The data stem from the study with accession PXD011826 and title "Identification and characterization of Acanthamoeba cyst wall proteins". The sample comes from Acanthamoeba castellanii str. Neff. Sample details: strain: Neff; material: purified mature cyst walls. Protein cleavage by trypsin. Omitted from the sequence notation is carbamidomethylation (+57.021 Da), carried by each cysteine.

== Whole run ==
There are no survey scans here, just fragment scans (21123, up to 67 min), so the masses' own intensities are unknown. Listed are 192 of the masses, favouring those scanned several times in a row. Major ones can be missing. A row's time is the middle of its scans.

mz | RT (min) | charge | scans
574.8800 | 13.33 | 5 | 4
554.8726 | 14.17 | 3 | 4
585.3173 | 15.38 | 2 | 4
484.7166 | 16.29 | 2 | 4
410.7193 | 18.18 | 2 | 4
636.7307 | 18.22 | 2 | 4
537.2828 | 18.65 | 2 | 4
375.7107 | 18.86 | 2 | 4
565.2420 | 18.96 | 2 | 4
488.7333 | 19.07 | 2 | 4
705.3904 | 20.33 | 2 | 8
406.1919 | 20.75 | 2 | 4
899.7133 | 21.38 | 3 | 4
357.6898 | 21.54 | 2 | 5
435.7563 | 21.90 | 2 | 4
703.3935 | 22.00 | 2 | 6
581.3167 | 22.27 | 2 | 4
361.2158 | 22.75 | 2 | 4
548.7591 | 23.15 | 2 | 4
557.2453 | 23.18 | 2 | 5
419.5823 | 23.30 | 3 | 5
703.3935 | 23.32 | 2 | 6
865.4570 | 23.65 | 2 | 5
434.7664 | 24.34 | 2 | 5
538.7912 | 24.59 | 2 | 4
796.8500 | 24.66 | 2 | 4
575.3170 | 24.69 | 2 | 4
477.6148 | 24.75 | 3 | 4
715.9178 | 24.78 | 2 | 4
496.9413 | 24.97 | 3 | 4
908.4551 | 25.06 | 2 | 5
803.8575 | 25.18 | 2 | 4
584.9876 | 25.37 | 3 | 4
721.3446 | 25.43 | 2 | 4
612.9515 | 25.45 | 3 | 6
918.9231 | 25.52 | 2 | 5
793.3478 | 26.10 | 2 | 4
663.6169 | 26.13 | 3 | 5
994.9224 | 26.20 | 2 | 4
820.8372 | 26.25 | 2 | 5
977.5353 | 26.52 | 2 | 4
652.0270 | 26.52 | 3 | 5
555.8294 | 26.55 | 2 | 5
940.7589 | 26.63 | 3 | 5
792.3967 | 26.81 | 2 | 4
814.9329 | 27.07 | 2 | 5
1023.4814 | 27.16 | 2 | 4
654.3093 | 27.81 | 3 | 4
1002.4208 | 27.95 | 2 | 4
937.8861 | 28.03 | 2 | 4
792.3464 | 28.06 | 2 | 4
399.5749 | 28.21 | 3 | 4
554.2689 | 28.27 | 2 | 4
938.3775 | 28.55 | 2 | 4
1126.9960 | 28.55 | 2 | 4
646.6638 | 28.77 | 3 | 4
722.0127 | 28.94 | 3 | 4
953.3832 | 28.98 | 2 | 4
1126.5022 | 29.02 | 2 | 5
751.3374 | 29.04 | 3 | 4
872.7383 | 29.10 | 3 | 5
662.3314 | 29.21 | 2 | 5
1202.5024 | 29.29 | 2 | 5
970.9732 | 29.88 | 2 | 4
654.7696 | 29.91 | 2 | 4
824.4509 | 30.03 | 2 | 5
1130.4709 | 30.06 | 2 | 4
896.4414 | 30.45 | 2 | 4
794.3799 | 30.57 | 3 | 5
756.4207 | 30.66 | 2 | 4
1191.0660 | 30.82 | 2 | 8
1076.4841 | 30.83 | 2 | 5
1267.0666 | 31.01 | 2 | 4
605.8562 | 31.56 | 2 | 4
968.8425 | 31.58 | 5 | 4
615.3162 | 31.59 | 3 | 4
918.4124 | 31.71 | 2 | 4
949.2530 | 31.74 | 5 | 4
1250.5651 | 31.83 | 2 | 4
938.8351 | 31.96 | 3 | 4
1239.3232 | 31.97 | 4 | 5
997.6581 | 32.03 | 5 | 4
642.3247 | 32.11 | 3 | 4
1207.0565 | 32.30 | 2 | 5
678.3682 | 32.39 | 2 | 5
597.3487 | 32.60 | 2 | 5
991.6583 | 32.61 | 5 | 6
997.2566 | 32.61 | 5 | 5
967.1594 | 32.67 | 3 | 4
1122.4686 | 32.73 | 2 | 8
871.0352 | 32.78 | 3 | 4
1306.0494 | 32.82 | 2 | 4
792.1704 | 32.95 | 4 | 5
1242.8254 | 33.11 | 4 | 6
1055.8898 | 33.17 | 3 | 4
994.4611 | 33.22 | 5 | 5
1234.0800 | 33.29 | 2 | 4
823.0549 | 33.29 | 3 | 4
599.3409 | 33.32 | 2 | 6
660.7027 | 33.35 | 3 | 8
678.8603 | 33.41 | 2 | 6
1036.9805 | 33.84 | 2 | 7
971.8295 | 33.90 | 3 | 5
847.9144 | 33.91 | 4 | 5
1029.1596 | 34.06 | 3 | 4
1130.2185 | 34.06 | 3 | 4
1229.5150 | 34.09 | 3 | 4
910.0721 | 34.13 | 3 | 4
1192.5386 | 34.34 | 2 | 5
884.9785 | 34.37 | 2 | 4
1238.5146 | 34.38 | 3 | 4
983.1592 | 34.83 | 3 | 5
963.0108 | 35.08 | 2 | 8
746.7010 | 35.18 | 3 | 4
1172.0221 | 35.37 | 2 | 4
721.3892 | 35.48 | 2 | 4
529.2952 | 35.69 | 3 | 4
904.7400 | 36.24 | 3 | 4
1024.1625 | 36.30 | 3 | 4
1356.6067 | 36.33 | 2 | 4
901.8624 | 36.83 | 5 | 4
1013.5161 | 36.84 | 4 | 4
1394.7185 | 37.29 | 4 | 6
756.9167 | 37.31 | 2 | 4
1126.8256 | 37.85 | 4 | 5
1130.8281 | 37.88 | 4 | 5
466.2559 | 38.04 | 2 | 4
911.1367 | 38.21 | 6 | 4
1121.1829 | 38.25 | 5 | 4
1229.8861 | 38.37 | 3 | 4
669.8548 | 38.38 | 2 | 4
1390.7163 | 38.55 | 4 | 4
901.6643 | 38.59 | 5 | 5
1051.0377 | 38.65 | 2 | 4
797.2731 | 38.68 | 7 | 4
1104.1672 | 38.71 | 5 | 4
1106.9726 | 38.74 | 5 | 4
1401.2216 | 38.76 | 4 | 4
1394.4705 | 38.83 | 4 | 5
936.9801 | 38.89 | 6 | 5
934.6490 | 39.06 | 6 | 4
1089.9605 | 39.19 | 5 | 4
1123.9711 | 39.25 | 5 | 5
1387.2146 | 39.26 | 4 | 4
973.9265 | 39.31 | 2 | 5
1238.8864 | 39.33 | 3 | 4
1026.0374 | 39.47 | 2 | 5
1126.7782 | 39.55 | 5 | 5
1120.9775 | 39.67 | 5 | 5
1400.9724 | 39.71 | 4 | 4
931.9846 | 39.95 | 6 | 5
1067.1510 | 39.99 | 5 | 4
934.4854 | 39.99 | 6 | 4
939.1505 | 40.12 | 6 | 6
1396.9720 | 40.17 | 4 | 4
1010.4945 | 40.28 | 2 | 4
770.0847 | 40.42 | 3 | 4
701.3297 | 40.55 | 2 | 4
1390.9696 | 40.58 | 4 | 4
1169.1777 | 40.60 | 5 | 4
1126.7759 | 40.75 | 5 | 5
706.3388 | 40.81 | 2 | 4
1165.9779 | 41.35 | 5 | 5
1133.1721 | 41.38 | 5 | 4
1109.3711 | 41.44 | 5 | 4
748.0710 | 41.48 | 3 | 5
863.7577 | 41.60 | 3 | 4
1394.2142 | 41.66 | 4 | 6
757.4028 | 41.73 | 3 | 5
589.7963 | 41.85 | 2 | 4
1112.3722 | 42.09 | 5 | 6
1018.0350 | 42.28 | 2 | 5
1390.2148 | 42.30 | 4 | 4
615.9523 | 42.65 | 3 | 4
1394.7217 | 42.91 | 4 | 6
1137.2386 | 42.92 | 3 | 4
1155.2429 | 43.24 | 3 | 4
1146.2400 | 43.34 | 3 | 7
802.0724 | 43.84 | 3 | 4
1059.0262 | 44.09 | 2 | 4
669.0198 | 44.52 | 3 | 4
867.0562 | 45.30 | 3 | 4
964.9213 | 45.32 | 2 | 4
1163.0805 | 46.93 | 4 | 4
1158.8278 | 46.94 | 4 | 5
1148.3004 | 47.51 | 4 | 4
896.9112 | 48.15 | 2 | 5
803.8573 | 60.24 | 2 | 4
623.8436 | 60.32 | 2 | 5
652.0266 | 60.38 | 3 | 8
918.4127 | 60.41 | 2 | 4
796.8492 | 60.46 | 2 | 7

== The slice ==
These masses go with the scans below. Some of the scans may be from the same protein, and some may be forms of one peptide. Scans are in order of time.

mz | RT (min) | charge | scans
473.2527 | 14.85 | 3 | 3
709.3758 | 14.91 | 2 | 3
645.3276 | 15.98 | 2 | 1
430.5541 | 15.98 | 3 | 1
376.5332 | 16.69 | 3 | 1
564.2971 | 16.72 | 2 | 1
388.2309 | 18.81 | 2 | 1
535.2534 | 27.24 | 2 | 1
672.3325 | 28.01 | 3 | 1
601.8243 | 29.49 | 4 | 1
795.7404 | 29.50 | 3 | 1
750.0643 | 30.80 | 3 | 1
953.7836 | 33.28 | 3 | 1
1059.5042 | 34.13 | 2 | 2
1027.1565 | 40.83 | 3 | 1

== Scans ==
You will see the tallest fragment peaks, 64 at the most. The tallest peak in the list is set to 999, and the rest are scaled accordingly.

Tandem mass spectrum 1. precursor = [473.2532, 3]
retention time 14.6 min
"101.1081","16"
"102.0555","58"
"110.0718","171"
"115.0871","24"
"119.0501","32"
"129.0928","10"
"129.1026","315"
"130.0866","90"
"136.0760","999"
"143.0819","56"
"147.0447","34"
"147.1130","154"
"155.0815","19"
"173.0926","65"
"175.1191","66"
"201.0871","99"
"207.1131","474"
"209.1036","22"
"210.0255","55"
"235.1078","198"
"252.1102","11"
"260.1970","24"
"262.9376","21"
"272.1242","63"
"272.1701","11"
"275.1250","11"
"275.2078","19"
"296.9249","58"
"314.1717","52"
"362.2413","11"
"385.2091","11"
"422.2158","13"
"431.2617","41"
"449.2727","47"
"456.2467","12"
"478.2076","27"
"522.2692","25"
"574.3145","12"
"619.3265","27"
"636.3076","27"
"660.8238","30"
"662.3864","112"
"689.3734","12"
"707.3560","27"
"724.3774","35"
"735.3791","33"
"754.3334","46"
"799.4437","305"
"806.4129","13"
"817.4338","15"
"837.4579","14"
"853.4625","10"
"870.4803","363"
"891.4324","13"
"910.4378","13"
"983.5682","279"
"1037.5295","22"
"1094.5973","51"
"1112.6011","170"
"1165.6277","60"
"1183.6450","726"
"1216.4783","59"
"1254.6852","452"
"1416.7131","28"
Possible identities:
* YAAEIAHNVSSKK (prob. 0.99)
Marked peaks:
immonium K 101.1081
immonium E 102.0555
immonium H 110.0718
internal AA-CO 115.0871
y1-H2O+ 129.1026
y1-NH3+ 130.0866
immonium Y 136.0760
internal AA 143.0819
y1+ 147.1130
internal AE-CO 173.0926
internal AE 201.0871
a2+ 207.1131
internal AH 209.1036
b2+ 235.1078
internal HN 252.1102
internal AAE 272.1242
y2+ 275.2078
internal AEI 314.1717
y3+ 362.2413
internal AAEI 385.2091
internal AHNV 422.2158
y4-H2O+ 431.2617
y4+ 449.2727
y12-NH3++ 619.3265
y6+ 662.3864
y7+ 799.4437
y8-NH3+ 853.4625
y8+ 870.4803
y9+ 983.5682
y10-H2O+ 1094.5973
y10+ 1112.6011
y11-H2O+ 1165.6277
y11+ 1183.6450
y12+ 1254.6852

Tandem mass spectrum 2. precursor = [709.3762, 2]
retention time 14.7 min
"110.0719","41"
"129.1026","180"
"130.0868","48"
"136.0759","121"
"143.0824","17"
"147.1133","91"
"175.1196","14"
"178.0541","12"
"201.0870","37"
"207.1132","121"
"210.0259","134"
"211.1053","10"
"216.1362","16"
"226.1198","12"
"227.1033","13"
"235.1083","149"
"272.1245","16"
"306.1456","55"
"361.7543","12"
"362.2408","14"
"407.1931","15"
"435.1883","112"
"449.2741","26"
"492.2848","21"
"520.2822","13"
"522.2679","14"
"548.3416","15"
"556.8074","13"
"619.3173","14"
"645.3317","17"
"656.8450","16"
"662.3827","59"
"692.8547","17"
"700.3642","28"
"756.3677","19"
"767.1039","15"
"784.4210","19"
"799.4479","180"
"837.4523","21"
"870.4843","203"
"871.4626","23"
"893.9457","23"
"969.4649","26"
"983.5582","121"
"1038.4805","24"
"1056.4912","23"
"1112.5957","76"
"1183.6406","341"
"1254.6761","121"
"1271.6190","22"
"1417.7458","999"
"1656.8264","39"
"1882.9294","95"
The same neutral mass as scan 1, at another charge and at about the same time. The peaks in common include that scan's y4+, y6+, y7+, y8+, y9+, y10+, y11+ and y12+.
Possible identities:
* YAAEIAHNVSSKK (prob. 0.99)
Marked peaks:
immonium H 110.0719
y1-H2O+ 129.1026
y1-NH3+ 130.0868
immonium Y 136.0759
internal AA 143.0824
y1+ 147.1133
internal AE 201.0870
a2+ 207.1132
internal SK 216.1362
b2+ 235.1083
internal AAE 272.1245
b3+ 306.1456
y3+ 362.2408
a4+ 407.1931
b4+ 435.1883
y4+ 449.2741
y9++ 492.2848
y5+ 548.3416
y10++ 556.8074
b6+ 619.3173
y6+ 662.3827
p-H2O++ 700.3642
b7+ 756.3677
y7+ 799.4479
y8+ 870.4843
b9+ 969.4649
y9+ 983.5582
b10-H2O+ 1038.4805
b10+ 1056.4912
y10+ 1112.5957
y11+ 1183.6406
y12+ 1254.6761
b12+ 1271.6190
p+ 1417.7458

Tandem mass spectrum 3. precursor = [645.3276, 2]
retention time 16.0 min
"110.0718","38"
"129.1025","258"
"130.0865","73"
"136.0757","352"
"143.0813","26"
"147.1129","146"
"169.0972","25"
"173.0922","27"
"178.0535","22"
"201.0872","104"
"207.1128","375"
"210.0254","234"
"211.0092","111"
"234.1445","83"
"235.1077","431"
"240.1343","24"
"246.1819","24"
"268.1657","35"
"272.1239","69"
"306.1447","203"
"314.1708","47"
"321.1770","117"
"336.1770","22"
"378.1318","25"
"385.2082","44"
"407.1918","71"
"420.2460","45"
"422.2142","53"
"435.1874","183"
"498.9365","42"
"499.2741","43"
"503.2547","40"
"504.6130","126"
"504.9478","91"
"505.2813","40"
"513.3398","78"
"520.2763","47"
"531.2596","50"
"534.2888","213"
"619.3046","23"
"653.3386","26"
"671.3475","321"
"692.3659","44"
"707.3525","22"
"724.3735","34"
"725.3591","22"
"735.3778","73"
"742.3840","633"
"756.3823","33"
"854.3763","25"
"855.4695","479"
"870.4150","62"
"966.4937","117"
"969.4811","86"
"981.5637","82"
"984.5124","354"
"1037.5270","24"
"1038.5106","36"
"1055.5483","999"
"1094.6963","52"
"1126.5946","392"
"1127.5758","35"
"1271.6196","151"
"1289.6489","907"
Against scan 1, this peptide measures about 128.10 Da lighter. The peaks in common include that scan's b2+ and y1+. Moved by the same mass: that scan's y3+ to 234.1445 (y2+ here), y4+ to 321.1770 (y3+ here), y6+ to 534.2888 (y5+ here), y7+ to 671.3475 (y6+ here), y8+ to 742.3840 (y7+ here).
Possible identities:
* YAAEIAHNVSSK (prob. 0.99)
Marked peaks:
immonium H 110.0718
y1-H2O+ 129.1025
y1-NH3+ 130.0865
immonium Y 136.0757
internal AA 143.0813
y1+ 147.1129
internal AE-CO 173.0922
internal AE 201.0872
a2+ 207.1128
y2+ 234.1445
b2+ 235.1077
internal AAE 272.1239
b3+ 306.1447
internal AEI 314.1708
y3+ 321.1770
y6++ 336.1770
internal AAEI 385.2082
a4+ 407.1918
y4+ 420.2460
internal AHNV 422.2142
b4+ 435.1874
y5+ 534.2888
b6+ 619.3046
y6-H2O+ 653.3386
y6+ 671.3475
y7-H2O+ 724.3735
y7-NH3+ 725.3591
y7+ 742.3840
y8+ 855.4695
b8+ 870.4150
y9-H2O+ 966.4937
b9+ 969.4811
y9+ 984.5124
b10-H2O+ 1038.5106
y10+ 1055.5483
y11+ 1126.5946
p+ 1289.6489

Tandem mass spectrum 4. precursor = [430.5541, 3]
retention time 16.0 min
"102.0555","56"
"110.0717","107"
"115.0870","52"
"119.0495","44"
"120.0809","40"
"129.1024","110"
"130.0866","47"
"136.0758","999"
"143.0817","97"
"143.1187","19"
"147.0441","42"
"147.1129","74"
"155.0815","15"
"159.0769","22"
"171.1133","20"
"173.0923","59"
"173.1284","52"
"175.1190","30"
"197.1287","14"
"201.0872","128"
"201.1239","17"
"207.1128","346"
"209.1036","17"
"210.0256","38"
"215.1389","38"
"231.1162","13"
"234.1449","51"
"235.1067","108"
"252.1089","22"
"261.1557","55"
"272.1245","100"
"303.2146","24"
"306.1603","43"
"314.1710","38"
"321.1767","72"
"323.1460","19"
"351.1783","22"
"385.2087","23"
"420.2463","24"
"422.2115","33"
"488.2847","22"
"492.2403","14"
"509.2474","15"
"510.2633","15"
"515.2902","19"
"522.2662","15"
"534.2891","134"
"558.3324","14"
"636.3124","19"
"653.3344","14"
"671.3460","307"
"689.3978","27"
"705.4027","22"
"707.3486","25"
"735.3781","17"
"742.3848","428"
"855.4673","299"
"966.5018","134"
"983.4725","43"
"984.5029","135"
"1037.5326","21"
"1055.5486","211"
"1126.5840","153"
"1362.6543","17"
Same neutral mass as scan 3, at another charge and at about the same time. Shared peaks include that scan's y4+, y5+, y6+, y7+, y8+, y9+, y10+ and y11+.
Possible identities:
* YAAEIAHNVSSK (prob. 0.99)
Marked peaks:
immonium E 102.0555
immonium H 110.0717
internal AA-CO 115.0870
y1-H2O+ 129.1024
y1-NH3+ 130.0866
immonium Y 136.0758
internal AA 143.0817
y1+ 147.1129
internal AE-CO 173.0923
internal AE 201.0872
a2+ 207.1128
internal AH 209.1036
y2+ 234.1449
b2+ 235.1067
internal HN 252.1089
internal AAE 272.1245
internal AEI 314.1710
y3+ 321.1767
internal AHN 323.1460
internal HNV 351.1783
internal AAEI 385.2087
y4+ 420.2463
internal AHNV 422.2115
y5+ 534.2891
y6-H2O+ 653.3344
y6+ 671.3460
y7+ 742.3848
y8+ 855.4673
y9-H2O+ 966.5018
y9+ 984.5029
y10-H2O+ 1037.5326
y10+ 1055.5486
y11+ 1126.5840

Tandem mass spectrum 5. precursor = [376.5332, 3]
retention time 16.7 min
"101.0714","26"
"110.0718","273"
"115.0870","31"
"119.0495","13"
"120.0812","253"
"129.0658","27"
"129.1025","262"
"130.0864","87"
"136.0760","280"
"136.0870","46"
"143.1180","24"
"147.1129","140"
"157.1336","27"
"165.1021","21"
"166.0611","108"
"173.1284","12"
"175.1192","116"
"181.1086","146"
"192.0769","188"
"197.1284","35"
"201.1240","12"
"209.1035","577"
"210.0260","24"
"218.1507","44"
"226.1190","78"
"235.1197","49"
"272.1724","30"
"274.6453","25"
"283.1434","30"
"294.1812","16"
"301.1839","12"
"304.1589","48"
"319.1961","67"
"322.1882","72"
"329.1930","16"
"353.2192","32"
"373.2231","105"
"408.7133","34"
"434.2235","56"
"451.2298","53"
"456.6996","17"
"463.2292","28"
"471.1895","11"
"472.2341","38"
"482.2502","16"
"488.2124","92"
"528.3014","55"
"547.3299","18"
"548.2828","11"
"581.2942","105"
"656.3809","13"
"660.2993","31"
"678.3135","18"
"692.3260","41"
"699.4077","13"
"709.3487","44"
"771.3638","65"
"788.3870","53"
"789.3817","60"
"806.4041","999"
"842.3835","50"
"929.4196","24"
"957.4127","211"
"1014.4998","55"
Possible identities:
* IAHPQFDTAK (prob. 0.99)
Marked peaks:
immonium Q 101.0714
immonium H 110.0718
immonium F 120.0812
y1-H2O+ 129.1025
y1-NH3+ 130.0864
y1+ 147.1129
a2+ 157.1336
y2-NH3+ 201.1240
y4-NH3++ 209.1035
y2+ 218.1507
internal PQ 226.1190
internal HP 235.1197
y3-H2O+ 301.1839
y3+ 319.1961
b3+ 322.1882
y4+ 434.2235
y8-H2O++ 463.2292
y8++ 472.2341
internal PQFD 488.2124
y5+ 581.2942
internal PQFDTA 660.2993
y6-NH3+ 692.3260
y6+ 709.3487
y7-H2O+ 788.3870
y7-NH3+ 789.3817
y7+ 806.4041
y9+ 1014.4998

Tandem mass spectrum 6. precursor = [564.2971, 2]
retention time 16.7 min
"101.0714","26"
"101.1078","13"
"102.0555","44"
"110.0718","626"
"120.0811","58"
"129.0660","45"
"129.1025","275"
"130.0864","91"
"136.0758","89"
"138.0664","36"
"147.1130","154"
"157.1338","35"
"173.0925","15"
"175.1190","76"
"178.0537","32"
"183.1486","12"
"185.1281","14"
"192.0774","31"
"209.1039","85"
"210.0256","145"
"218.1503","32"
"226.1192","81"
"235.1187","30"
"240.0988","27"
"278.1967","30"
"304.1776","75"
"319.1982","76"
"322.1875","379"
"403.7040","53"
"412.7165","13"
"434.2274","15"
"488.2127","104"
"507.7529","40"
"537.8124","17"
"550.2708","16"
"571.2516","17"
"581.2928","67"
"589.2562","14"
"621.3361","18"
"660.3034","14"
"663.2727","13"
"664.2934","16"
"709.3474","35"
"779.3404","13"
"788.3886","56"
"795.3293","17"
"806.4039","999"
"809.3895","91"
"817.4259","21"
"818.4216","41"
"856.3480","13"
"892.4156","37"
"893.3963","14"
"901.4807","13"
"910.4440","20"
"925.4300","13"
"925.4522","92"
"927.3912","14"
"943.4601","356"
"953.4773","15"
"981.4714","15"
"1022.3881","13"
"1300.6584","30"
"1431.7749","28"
The same neutral mass as scan 5, at another charge and at about the same time. Recurring here: that scan's b3+, y1+, y2+, y3+, y4+, y5+, y6+ and y7+.
Possible identities:
* IAHPQFDTAK (prob. 0.99)
Marked peaks:
immonium Q 101.0714
immonium K 101.1078
immonium H 110.0718
immonium F 120.0811
y1-H2O+ 129.1025
y1-NH3+ 130.0864
y1+ 147.1130
a2+ 157.1338
internal TA 173.0925
b2+ 185.1281
internal AH 209.1039
y2+ 218.1503
internal PQ 226.1192
internal HP 235.1187
b3-H2O+ 304.1776
y3+ 319.1982
b3+ 322.1875
y7++ 403.7040
y4+ 434.2274
internal PQFD 488.2127
y9++ 507.7529
y5+ 581.2928
internal PQFDTA 660.3034
y6+ 709.3474
y7-H2O+ 788.3886
y7+ 806.4039
b7+ 809.3895
b8+ 910.4440
y8-H2O+ 925.4522
y8+ 943.4601
a9+ 953.4773
b9+ 981.4714

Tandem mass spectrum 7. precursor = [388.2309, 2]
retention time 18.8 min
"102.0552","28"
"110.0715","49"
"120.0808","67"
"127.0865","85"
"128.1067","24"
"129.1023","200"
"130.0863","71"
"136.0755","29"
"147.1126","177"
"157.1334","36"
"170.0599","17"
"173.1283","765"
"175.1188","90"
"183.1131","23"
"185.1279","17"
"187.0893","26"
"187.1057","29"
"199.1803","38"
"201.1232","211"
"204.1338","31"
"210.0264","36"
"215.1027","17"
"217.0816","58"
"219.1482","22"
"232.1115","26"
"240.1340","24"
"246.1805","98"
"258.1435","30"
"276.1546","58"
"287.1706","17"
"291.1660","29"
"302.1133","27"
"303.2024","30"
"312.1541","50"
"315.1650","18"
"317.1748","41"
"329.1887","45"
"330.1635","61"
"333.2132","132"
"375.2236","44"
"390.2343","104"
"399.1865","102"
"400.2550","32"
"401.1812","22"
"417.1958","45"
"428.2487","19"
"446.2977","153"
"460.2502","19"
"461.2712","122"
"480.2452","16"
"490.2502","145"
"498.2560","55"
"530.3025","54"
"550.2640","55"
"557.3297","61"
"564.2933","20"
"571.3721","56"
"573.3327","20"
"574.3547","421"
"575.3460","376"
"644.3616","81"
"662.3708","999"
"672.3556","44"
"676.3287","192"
Possible identities:
* LSELSVK (prob. 0.98)
Marked peaks:
immonium E 102.0552
y1-H2O+ 129.1023
y1-NH3+ 130.0863
y1+ 147.1126
a2+ 173.1283
b2-H2O+ 183.1131
internal SV 187.1057
b2+ 201.1232
internal SE 217.0816
y2+ 246.1805
b3-H2O+ 312.1541
b3+ 330.1635
y3+ 333.2132
internal SELS 417.1958
y4+ 446.2977
y5-H2O+ 557.3297
y6-H2O+ 644.3616
y6+ 662.3708

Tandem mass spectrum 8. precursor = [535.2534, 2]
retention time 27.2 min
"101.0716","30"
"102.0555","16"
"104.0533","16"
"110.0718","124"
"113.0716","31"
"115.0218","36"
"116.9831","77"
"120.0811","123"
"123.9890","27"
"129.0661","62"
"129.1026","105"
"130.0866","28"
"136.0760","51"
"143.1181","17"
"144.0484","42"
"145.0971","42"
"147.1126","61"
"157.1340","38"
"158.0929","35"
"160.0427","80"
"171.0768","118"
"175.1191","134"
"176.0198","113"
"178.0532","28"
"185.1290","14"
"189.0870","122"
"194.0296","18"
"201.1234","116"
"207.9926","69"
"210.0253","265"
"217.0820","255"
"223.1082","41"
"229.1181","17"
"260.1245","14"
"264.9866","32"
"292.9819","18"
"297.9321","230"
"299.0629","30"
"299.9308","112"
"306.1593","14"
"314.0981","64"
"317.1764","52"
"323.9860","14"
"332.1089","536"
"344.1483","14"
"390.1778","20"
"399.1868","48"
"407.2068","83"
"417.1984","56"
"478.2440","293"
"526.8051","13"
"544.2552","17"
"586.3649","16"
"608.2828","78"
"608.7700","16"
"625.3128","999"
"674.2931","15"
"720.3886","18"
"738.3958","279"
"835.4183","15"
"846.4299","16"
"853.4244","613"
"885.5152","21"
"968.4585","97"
Possible identities:
* TDDIFATMR (prob. 0.99)
Marked peaks:
immonium M 104.0533
immonium F 120.0811
y1-NH3+ 158.0929
y1+ 175.1191
a2+ 189.0870
internal DI-CO 201.1234
b2+ 217.0820
internal DI 229.1181
y2+ 306.1593
b3-H2O+ 314.0981
b3+ 332.1089
internal DDI 344.1483
y3-NH3+ 390.1778
y3+ 407.2068
y4+ 478.2440
y5-NH3+ 608.2828
y5+ 625.3128
y6-H2O+ 720.3886
y6+ 738.3958
y7-H2O+ 835.4183
y7+ 853.4244
y8+ 968.4585

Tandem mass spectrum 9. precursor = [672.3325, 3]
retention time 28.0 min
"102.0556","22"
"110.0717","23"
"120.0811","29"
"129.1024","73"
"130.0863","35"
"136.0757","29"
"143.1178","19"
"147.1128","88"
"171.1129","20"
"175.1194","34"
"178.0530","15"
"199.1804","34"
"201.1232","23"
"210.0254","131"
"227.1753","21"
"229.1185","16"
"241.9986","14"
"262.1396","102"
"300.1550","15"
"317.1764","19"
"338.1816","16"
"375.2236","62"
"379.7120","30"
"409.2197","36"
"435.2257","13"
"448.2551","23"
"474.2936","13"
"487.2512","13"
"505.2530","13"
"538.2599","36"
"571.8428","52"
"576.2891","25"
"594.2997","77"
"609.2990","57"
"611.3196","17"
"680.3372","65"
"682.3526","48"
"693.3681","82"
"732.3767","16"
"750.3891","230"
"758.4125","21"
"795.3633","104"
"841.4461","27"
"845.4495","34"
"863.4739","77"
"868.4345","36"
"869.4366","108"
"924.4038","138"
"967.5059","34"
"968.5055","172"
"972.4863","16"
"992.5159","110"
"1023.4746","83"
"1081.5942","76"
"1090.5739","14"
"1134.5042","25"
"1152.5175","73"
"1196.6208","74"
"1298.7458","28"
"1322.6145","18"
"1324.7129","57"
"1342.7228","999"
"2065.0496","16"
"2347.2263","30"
Possible identities:
* HGVAASAVGIEVEDAAEAYR (prob. 0.99)
Marked peaks:
immonium E 102.0556
immonium H 110.0717
immonium Y 136.0757
y1+ 175.1194
internal GIE 300.1550
y2+ 338.1816
y3+ 409.2197
b6-H2O+ 505.2530
y4+ 538.2599
b7-H2O+ 576.2891
b7+ 594.2997
y5+ 609.2990
y6+ 680.3372
b8+ 693.3681
b9-H2O+ 732.3767
b9+ 750.3891
y7+ 795.3633
b10+ 863.4739
y8+ 924.4038
b11+ 992.5159
y9+ 1023.4746
y10-H2O+ 1134.5042
y10+ 1152.5175
y12+ 1322.6145

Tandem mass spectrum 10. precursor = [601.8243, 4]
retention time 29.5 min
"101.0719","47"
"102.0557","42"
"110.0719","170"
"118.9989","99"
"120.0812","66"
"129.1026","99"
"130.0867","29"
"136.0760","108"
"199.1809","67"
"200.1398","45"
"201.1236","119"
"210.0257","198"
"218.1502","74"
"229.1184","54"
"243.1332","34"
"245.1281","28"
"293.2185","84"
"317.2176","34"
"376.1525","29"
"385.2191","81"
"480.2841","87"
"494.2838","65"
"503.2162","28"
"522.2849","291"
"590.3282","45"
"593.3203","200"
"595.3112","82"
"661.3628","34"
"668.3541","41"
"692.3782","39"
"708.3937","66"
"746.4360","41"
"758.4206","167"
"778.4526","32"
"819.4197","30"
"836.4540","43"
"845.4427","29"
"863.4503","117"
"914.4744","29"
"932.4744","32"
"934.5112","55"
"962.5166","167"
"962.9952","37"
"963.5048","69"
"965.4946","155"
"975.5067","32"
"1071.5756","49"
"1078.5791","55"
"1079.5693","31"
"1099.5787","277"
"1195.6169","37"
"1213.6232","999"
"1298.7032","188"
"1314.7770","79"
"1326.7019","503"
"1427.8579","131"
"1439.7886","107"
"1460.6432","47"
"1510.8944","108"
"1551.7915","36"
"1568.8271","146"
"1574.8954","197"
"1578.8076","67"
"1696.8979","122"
Possible identities:
* RIDHAVGNVHNLIEQIDYVAK (prob. 0.99)
Marked peaks:
immonium Q 101.0719
immonium E 102.0557
immonium H 110.0719
y1-H2O+ 129.1026
y1-NH3+ 130.0867
immonium Y 136.0760
y2-H2O+ 200.1398
y2-NH3+ 201.1236
y2+ 218.1502
internal ID 229.1184
internal IE 243.1332
y3+ 317.2176
b3+ 385.2191
y4+ 480.2841
a4+ 494.2838
b4+ 522.2849
b5+ 593.3203
y5+ 595.3112
b6+ 692.3782
y6+ 708.3937
y7-NH3+ 819.4197
y7+ 836.4540
b8-H2O+ 845.4427
b8+ 863.4503
b9+ 962.5166
b17++ 962.9952
b17++ isotope 963.5048
y8+ 965.4946
a10+ 1071.5756
y9+ 1078.5791
b10+ 1099.5787
b11-H2O+ 1195.6169
b11+ 1213.6232
a12+ 1298.7032
b12+ 1326.7019
b13+ 1439.7886
b14-NH3+ 1551.7915
b14+ 1568.8271
b15+ 1696.8979

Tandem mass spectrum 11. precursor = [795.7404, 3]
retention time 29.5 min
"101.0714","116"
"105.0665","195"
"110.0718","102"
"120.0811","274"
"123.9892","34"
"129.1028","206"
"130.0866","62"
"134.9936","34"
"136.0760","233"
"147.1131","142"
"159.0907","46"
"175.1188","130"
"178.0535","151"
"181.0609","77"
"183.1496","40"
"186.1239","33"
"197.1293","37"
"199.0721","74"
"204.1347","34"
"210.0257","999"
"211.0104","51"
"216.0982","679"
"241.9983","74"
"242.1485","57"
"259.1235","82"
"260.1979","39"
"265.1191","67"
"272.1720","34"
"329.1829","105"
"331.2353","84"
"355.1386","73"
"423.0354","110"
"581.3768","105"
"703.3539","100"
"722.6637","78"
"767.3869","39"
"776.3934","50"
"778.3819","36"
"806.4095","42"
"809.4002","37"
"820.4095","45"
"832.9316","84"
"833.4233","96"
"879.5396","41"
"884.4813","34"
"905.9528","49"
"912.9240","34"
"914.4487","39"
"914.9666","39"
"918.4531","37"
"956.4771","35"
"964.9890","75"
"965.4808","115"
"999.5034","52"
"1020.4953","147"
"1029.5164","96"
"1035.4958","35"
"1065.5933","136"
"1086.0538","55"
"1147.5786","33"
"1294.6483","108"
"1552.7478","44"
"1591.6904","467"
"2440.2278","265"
Possible identities:
* SQIQTYLEQNDGEGLQHLALK (prob. 0.99)
Marked peaks:
immonium Q 101.0714
immonium H 110.0718
y1-H2O+ 129.1028
y1-NH3+ 130.0866
immonium Y 136.0760
y1+ 147.1131
b2-NH3+ 199.0721
b2+ 216.0982
y2+ 260.1979
b3+ 329.1829
y3+ 331.2353
y5+ 581.3768
y14-H2O++ 767.3869
y14++ 776.3934
y15++ 832.9316
y8+ 879.5396
y16-NH3++ 905.9528
y17-NH3++ 956.4771
y17++ 964.9890
y18-NH3++ 1020.4953
y10+ 1065.5933

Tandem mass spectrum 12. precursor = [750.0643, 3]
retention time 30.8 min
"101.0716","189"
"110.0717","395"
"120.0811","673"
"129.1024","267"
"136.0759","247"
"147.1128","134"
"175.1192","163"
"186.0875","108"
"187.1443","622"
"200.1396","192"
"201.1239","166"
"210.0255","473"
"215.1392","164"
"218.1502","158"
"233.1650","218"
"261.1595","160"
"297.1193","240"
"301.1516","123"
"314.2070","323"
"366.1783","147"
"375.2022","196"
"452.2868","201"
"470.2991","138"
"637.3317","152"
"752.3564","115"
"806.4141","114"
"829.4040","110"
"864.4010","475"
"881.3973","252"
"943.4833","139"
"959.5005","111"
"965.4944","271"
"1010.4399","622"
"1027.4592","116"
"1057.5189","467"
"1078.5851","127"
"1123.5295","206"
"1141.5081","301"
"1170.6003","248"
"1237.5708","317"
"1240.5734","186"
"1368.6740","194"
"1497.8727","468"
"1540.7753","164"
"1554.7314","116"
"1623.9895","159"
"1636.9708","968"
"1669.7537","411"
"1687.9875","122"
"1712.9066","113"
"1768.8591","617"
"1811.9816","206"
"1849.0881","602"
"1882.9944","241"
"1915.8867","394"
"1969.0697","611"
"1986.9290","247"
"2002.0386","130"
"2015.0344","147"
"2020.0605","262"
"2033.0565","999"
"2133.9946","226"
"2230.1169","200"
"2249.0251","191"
Relative to scan 10, this peptide measures about 156.10 Da lighter. The peaks in common include scan 10's y2+, y8+ and y9+. Moved by the same mass: that scan's b4+ to 366.1783 (b3+ here), b9+ to 806.4141 (b8+ here), b10+ to 943.4833 (b9+ here), b11+ to 1057.5189 (b10+ here), b12+ to 1170.6003 (b11+ here).
Possible identities:
* IDHAVGNVHNLIEQIDYVAK (prob. 0.99)
Marked peaks:
immonium Q 101.0716
immonium H 110.0717
y1-H2O+ 129.1024
immonium Y 136.0759
y1+ 147.1128
y2-H2O+ 200.1396
a2+ 201.1239
y2+ 218.1502
b3+ 366.1783
b8+ 806.4141
b9+ 943.4833
y8+ 965.4944
b10+ 1057.5189
y9+ 1078.5851
b11+ 1170.6003
b14+ 1540.7753
y15+ 1712.9066
y16+ 1811.9816
y17+ 1882.9944
y18-H2O+ 2002.0386
y18+ 2020.0605

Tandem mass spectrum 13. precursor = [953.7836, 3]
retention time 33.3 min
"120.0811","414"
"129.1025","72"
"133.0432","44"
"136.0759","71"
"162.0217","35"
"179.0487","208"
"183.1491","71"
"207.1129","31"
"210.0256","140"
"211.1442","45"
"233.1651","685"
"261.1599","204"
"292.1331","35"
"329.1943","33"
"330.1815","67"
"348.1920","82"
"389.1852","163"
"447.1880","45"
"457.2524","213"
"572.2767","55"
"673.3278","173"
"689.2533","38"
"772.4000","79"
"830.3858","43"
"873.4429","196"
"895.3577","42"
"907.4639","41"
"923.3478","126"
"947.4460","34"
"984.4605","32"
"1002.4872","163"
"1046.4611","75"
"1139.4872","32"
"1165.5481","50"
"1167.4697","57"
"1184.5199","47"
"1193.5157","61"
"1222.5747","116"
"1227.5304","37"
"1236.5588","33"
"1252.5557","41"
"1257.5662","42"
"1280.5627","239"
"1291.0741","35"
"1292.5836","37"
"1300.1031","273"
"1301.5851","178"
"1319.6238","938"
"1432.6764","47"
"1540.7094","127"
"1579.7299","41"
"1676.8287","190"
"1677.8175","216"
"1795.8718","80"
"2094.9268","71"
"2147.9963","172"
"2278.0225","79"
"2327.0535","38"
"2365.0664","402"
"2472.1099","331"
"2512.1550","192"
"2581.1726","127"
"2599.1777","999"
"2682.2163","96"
Possible identities:
* FISFSEGYDHPFLPGYETVTDQGPR (prob. 0.99)
Marked peaks:
immonium F 120.0811
immonium Y 136.0759
internal LP-CO 183.1491
internal LP 211.1442
a2+ 233.1651
b2+ 261.1599
y3+ 329.1943
b3-H2O+ 330.1815
b3+ 348.1920
internal PGYE 447.1880
y4+ 457.2524
y5+ 572.2767
y6+ 673.3278
y7+ 772.4000
y8+ 873.4429
y9+ 1002.4872
b9+ 1046.4611
y10+ 1165.5481
y11+ 1222.5747
b22-NH3++ 1257.5662
b11+ 1280.5627
y23-H2O++ 1291.0741
y23++ 1300.1031
y12+ 1319.6238
b13+ 1540.7094
y15+ 1676.8287
y16-H2O+ 1795.8718
y20+ 2278.0225
y21+ 2365.0664
y22+ 2512.1550
y23-H2O+ 2581.1726
y23+ 2599.1777

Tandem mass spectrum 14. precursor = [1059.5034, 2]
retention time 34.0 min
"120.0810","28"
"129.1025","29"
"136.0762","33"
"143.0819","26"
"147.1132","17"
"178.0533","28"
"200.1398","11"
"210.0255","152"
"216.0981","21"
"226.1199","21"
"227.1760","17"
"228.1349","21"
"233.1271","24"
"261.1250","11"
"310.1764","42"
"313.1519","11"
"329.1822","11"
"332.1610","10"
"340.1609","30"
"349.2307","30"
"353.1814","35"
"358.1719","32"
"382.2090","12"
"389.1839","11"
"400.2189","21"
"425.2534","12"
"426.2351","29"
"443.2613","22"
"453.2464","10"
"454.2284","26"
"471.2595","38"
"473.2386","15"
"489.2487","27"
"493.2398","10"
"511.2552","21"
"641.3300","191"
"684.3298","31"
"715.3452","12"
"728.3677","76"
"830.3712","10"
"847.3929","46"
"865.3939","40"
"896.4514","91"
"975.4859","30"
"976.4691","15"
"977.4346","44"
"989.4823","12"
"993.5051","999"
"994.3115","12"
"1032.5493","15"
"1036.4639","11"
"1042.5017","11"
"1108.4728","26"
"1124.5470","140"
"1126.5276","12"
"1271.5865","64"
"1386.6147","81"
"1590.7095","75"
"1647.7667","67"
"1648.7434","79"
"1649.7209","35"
Possible identities:
* AATNLGGFDFMPPASPAYYK (prob. 0.99)
Marked peaks:
immonium F 120.0810
y1-H2O+ 129.1025
immonium Y 136.0762
b2+ 143.0819
y1+ 147.1132
internal NL-CO 200.1398
internal TN 216.0981
b3-H2O+ 226.1199
internal NL 228.1349
y2+ 310.1764
internal TNL 329.1822
internal PAY 332.1610
b4-H2O+ 340.1609
internal PPAS 353.1814
b4+ 358.1719
internal ATNL 400.2189
a5+ 443.2613
b5-H2O+ 453.2464
b5-NH3+ 454.2284
b5+ 471.2595
y3+ 473.2386
b6-NH3+ 511.2552
y5+ 641.3300
b8-NH3+ 715.3452
y6+ 728.3677
b9-NH3+ 830.3712
b9+ 847.3929
y8+ 896.4514
y9-H2O+ 975.4859
b10-NH3+ 977.4346
y9+ 993.5051
b11-NH3+ 1108.4728
y10+ 1124.5470
y15+ 1647.7667

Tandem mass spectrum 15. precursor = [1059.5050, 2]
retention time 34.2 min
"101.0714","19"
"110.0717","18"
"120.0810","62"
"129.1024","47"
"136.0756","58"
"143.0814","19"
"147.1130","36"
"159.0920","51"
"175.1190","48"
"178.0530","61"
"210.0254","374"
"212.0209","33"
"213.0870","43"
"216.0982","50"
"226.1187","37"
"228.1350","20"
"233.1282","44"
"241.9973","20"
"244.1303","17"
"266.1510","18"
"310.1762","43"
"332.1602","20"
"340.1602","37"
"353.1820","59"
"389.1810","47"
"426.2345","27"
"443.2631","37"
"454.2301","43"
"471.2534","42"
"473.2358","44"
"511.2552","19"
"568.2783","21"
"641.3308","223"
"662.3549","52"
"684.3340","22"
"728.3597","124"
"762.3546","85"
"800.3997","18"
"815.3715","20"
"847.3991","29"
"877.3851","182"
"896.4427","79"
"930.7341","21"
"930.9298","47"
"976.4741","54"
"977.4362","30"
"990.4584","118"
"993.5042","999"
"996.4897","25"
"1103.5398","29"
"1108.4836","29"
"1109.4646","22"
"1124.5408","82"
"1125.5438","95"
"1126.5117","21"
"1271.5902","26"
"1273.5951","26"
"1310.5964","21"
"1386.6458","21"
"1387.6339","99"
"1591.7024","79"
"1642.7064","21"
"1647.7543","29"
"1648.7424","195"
The same precursor as scan 14 and at about the same time. Recurring here: scan 14's y2+, y3+, y5+, y6+, y8+, y9+, y10+ and y15+.
Possible identities:
* AATNLGGFDFMPPASPAYYK (prob. 0.99)
Marked peaks:
immonium F 120.0810
y1-H2O+ 129.1024
immonium Y 136.0756
b2+ 143.0814
y1+ 147.1130
internal TN 216.0982
b3-H2O+ 226.1187
internal NL 228.1350
b3+ 244.1303
internal PPA 266.1510
y2+ 310.1762
internal PAY 332.1602
b4-H2O+ 340.1602
internal PPAS 353.1820
a5+ 443.2631
b5-NH3+ 454.2301
b5+ 471.2534
y3+ 473.2358
b6-NH3+ 511.2552
b7-NH3+ 568.2783
y5+ 641.3308
y6+ 728.3597
y15-H2O++ 815.3715
b9+ 847.3991
y8+ 896.4427
y9-NH3+ 976.4741
b10-NH3+ 977.4362
y9+ 993.5042
b11-NH3+ 1108.4836
y10+ 1124.5408
y10+ isotope 1125.5438
y11+ 1271.5902
y12+ 1386.6458
y15+ 1647.7543

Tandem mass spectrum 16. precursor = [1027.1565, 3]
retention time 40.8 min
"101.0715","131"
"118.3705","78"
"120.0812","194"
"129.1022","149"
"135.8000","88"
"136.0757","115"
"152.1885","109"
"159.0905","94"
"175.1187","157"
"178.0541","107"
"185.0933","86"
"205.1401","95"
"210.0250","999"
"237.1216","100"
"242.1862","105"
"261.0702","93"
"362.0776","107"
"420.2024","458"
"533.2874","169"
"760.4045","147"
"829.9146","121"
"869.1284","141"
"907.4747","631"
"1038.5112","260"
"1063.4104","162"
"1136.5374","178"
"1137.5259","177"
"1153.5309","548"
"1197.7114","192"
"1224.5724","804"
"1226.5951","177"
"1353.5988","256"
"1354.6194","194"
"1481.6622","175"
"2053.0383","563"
Possible identities:
* LKDAQNTYAMLTTFQEADMFNLINMR (prob. 0.90)
Marked peaks:
immonium Q 101.0715
immonium F 120.0812
immonium Y 136.0757
y1+ 175.1187
b2+ 242.1862
y3+ 420.2024
y4+ 533.2874
y6+ 760.4045
y7+ 907.4747
y8+ 1038.5112
b10+ 1136.5374
y9+ 1153.5309
y10+ 1224.5724
y23-NH3++ 1353.5988
y12+ 1481.6622

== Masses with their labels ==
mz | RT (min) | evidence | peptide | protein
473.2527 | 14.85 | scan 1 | YAAEIAHNVSSKK | Ribosomal protein L32, putative (L8GXK0)
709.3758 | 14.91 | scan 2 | YAAEIAHNVSSKK | Ribosomal protein L32, putative (L8GXK0)
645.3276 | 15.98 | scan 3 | YAAEIAHNVSSK | Ribosomal protein L32, putative (L8GXK0)
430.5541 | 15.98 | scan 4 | YAAEIAHNVSSK | Ribosomal protein L32, putative (L8GXK0)
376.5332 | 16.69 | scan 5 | IAHPQFDTAK | 4-hydroxyphenylpyruvate dioxygenase (L8HJ93)
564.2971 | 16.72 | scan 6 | IAHPQFDTAK | 4-hydroxyphenylpyruvate dioxygenase (L8HJ93)
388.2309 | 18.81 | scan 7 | LSELSVK | dihydrolipoyllysine-residue succinyltransferase (L8GT97)
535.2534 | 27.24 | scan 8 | TDDIFATMR | 4-hydroxyphenylpyruvate dioxygenase (L8HJ93)
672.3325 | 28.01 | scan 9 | HGVAASAVGIEVEDAAEAYR | 4-hydroxyphenylpyruvate dioxygenase (L8HJ93)
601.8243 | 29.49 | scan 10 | RIDHAVGNVHNLIEQIDYVAK | 4-hydroxyphenylpyruvate dioxygenase (L8HJ93)
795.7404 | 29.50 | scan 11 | SQIQTYLEQNDGEGLQHLALK | 4-hydroxyphenylpyruvate dioxygenase (L8HJ93)
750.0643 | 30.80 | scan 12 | IDHAVGNVHNLIEQIDYVAK | 4-hydroxyphenylpyruvate dioxygenase (L8HJ93)
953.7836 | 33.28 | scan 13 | FISFSEGYDHPFLPGYETVTDQGPR | 4-hydroxyphenylpyruvate dioxygenase (L8HJ93)
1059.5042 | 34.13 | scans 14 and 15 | AATNLGGFDFMPPASPAYYK | 4-hydroxyphenylpyruvate dioxygenase (L8HJ93)
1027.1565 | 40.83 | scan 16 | LKDAQNTYAMLTTFQEADMFNLINMR | dihydrolipoyllysine-residue succinyltransferase (L8GT97)

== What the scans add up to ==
- Scans 1, 2, 3 and 4: 2 peptides of Ribosomal protein L32, putative (ACA1_334790, L8GXK0). These scans cover residues 93-105 of its 133 residues.
- Scans 5, 6, 8, 9, 10, 11, 12, 13, 14 and 15: 8 peptides of 4-hydroxyphenylpyruvate dioxygenase (ACA1_290240, L8HJ93). These scans cover residues 94-103, 111-130, 172-196, 203-223, 272-301 and 305-324 of its 420 residues.
- Scans 7 and 16: 2 peptides of dihydrolipoyllysine-residue succinyltransferase (ACA1_320830, L8GT97). These scans cover residues 156-181 and 265-271 of its 371 residues.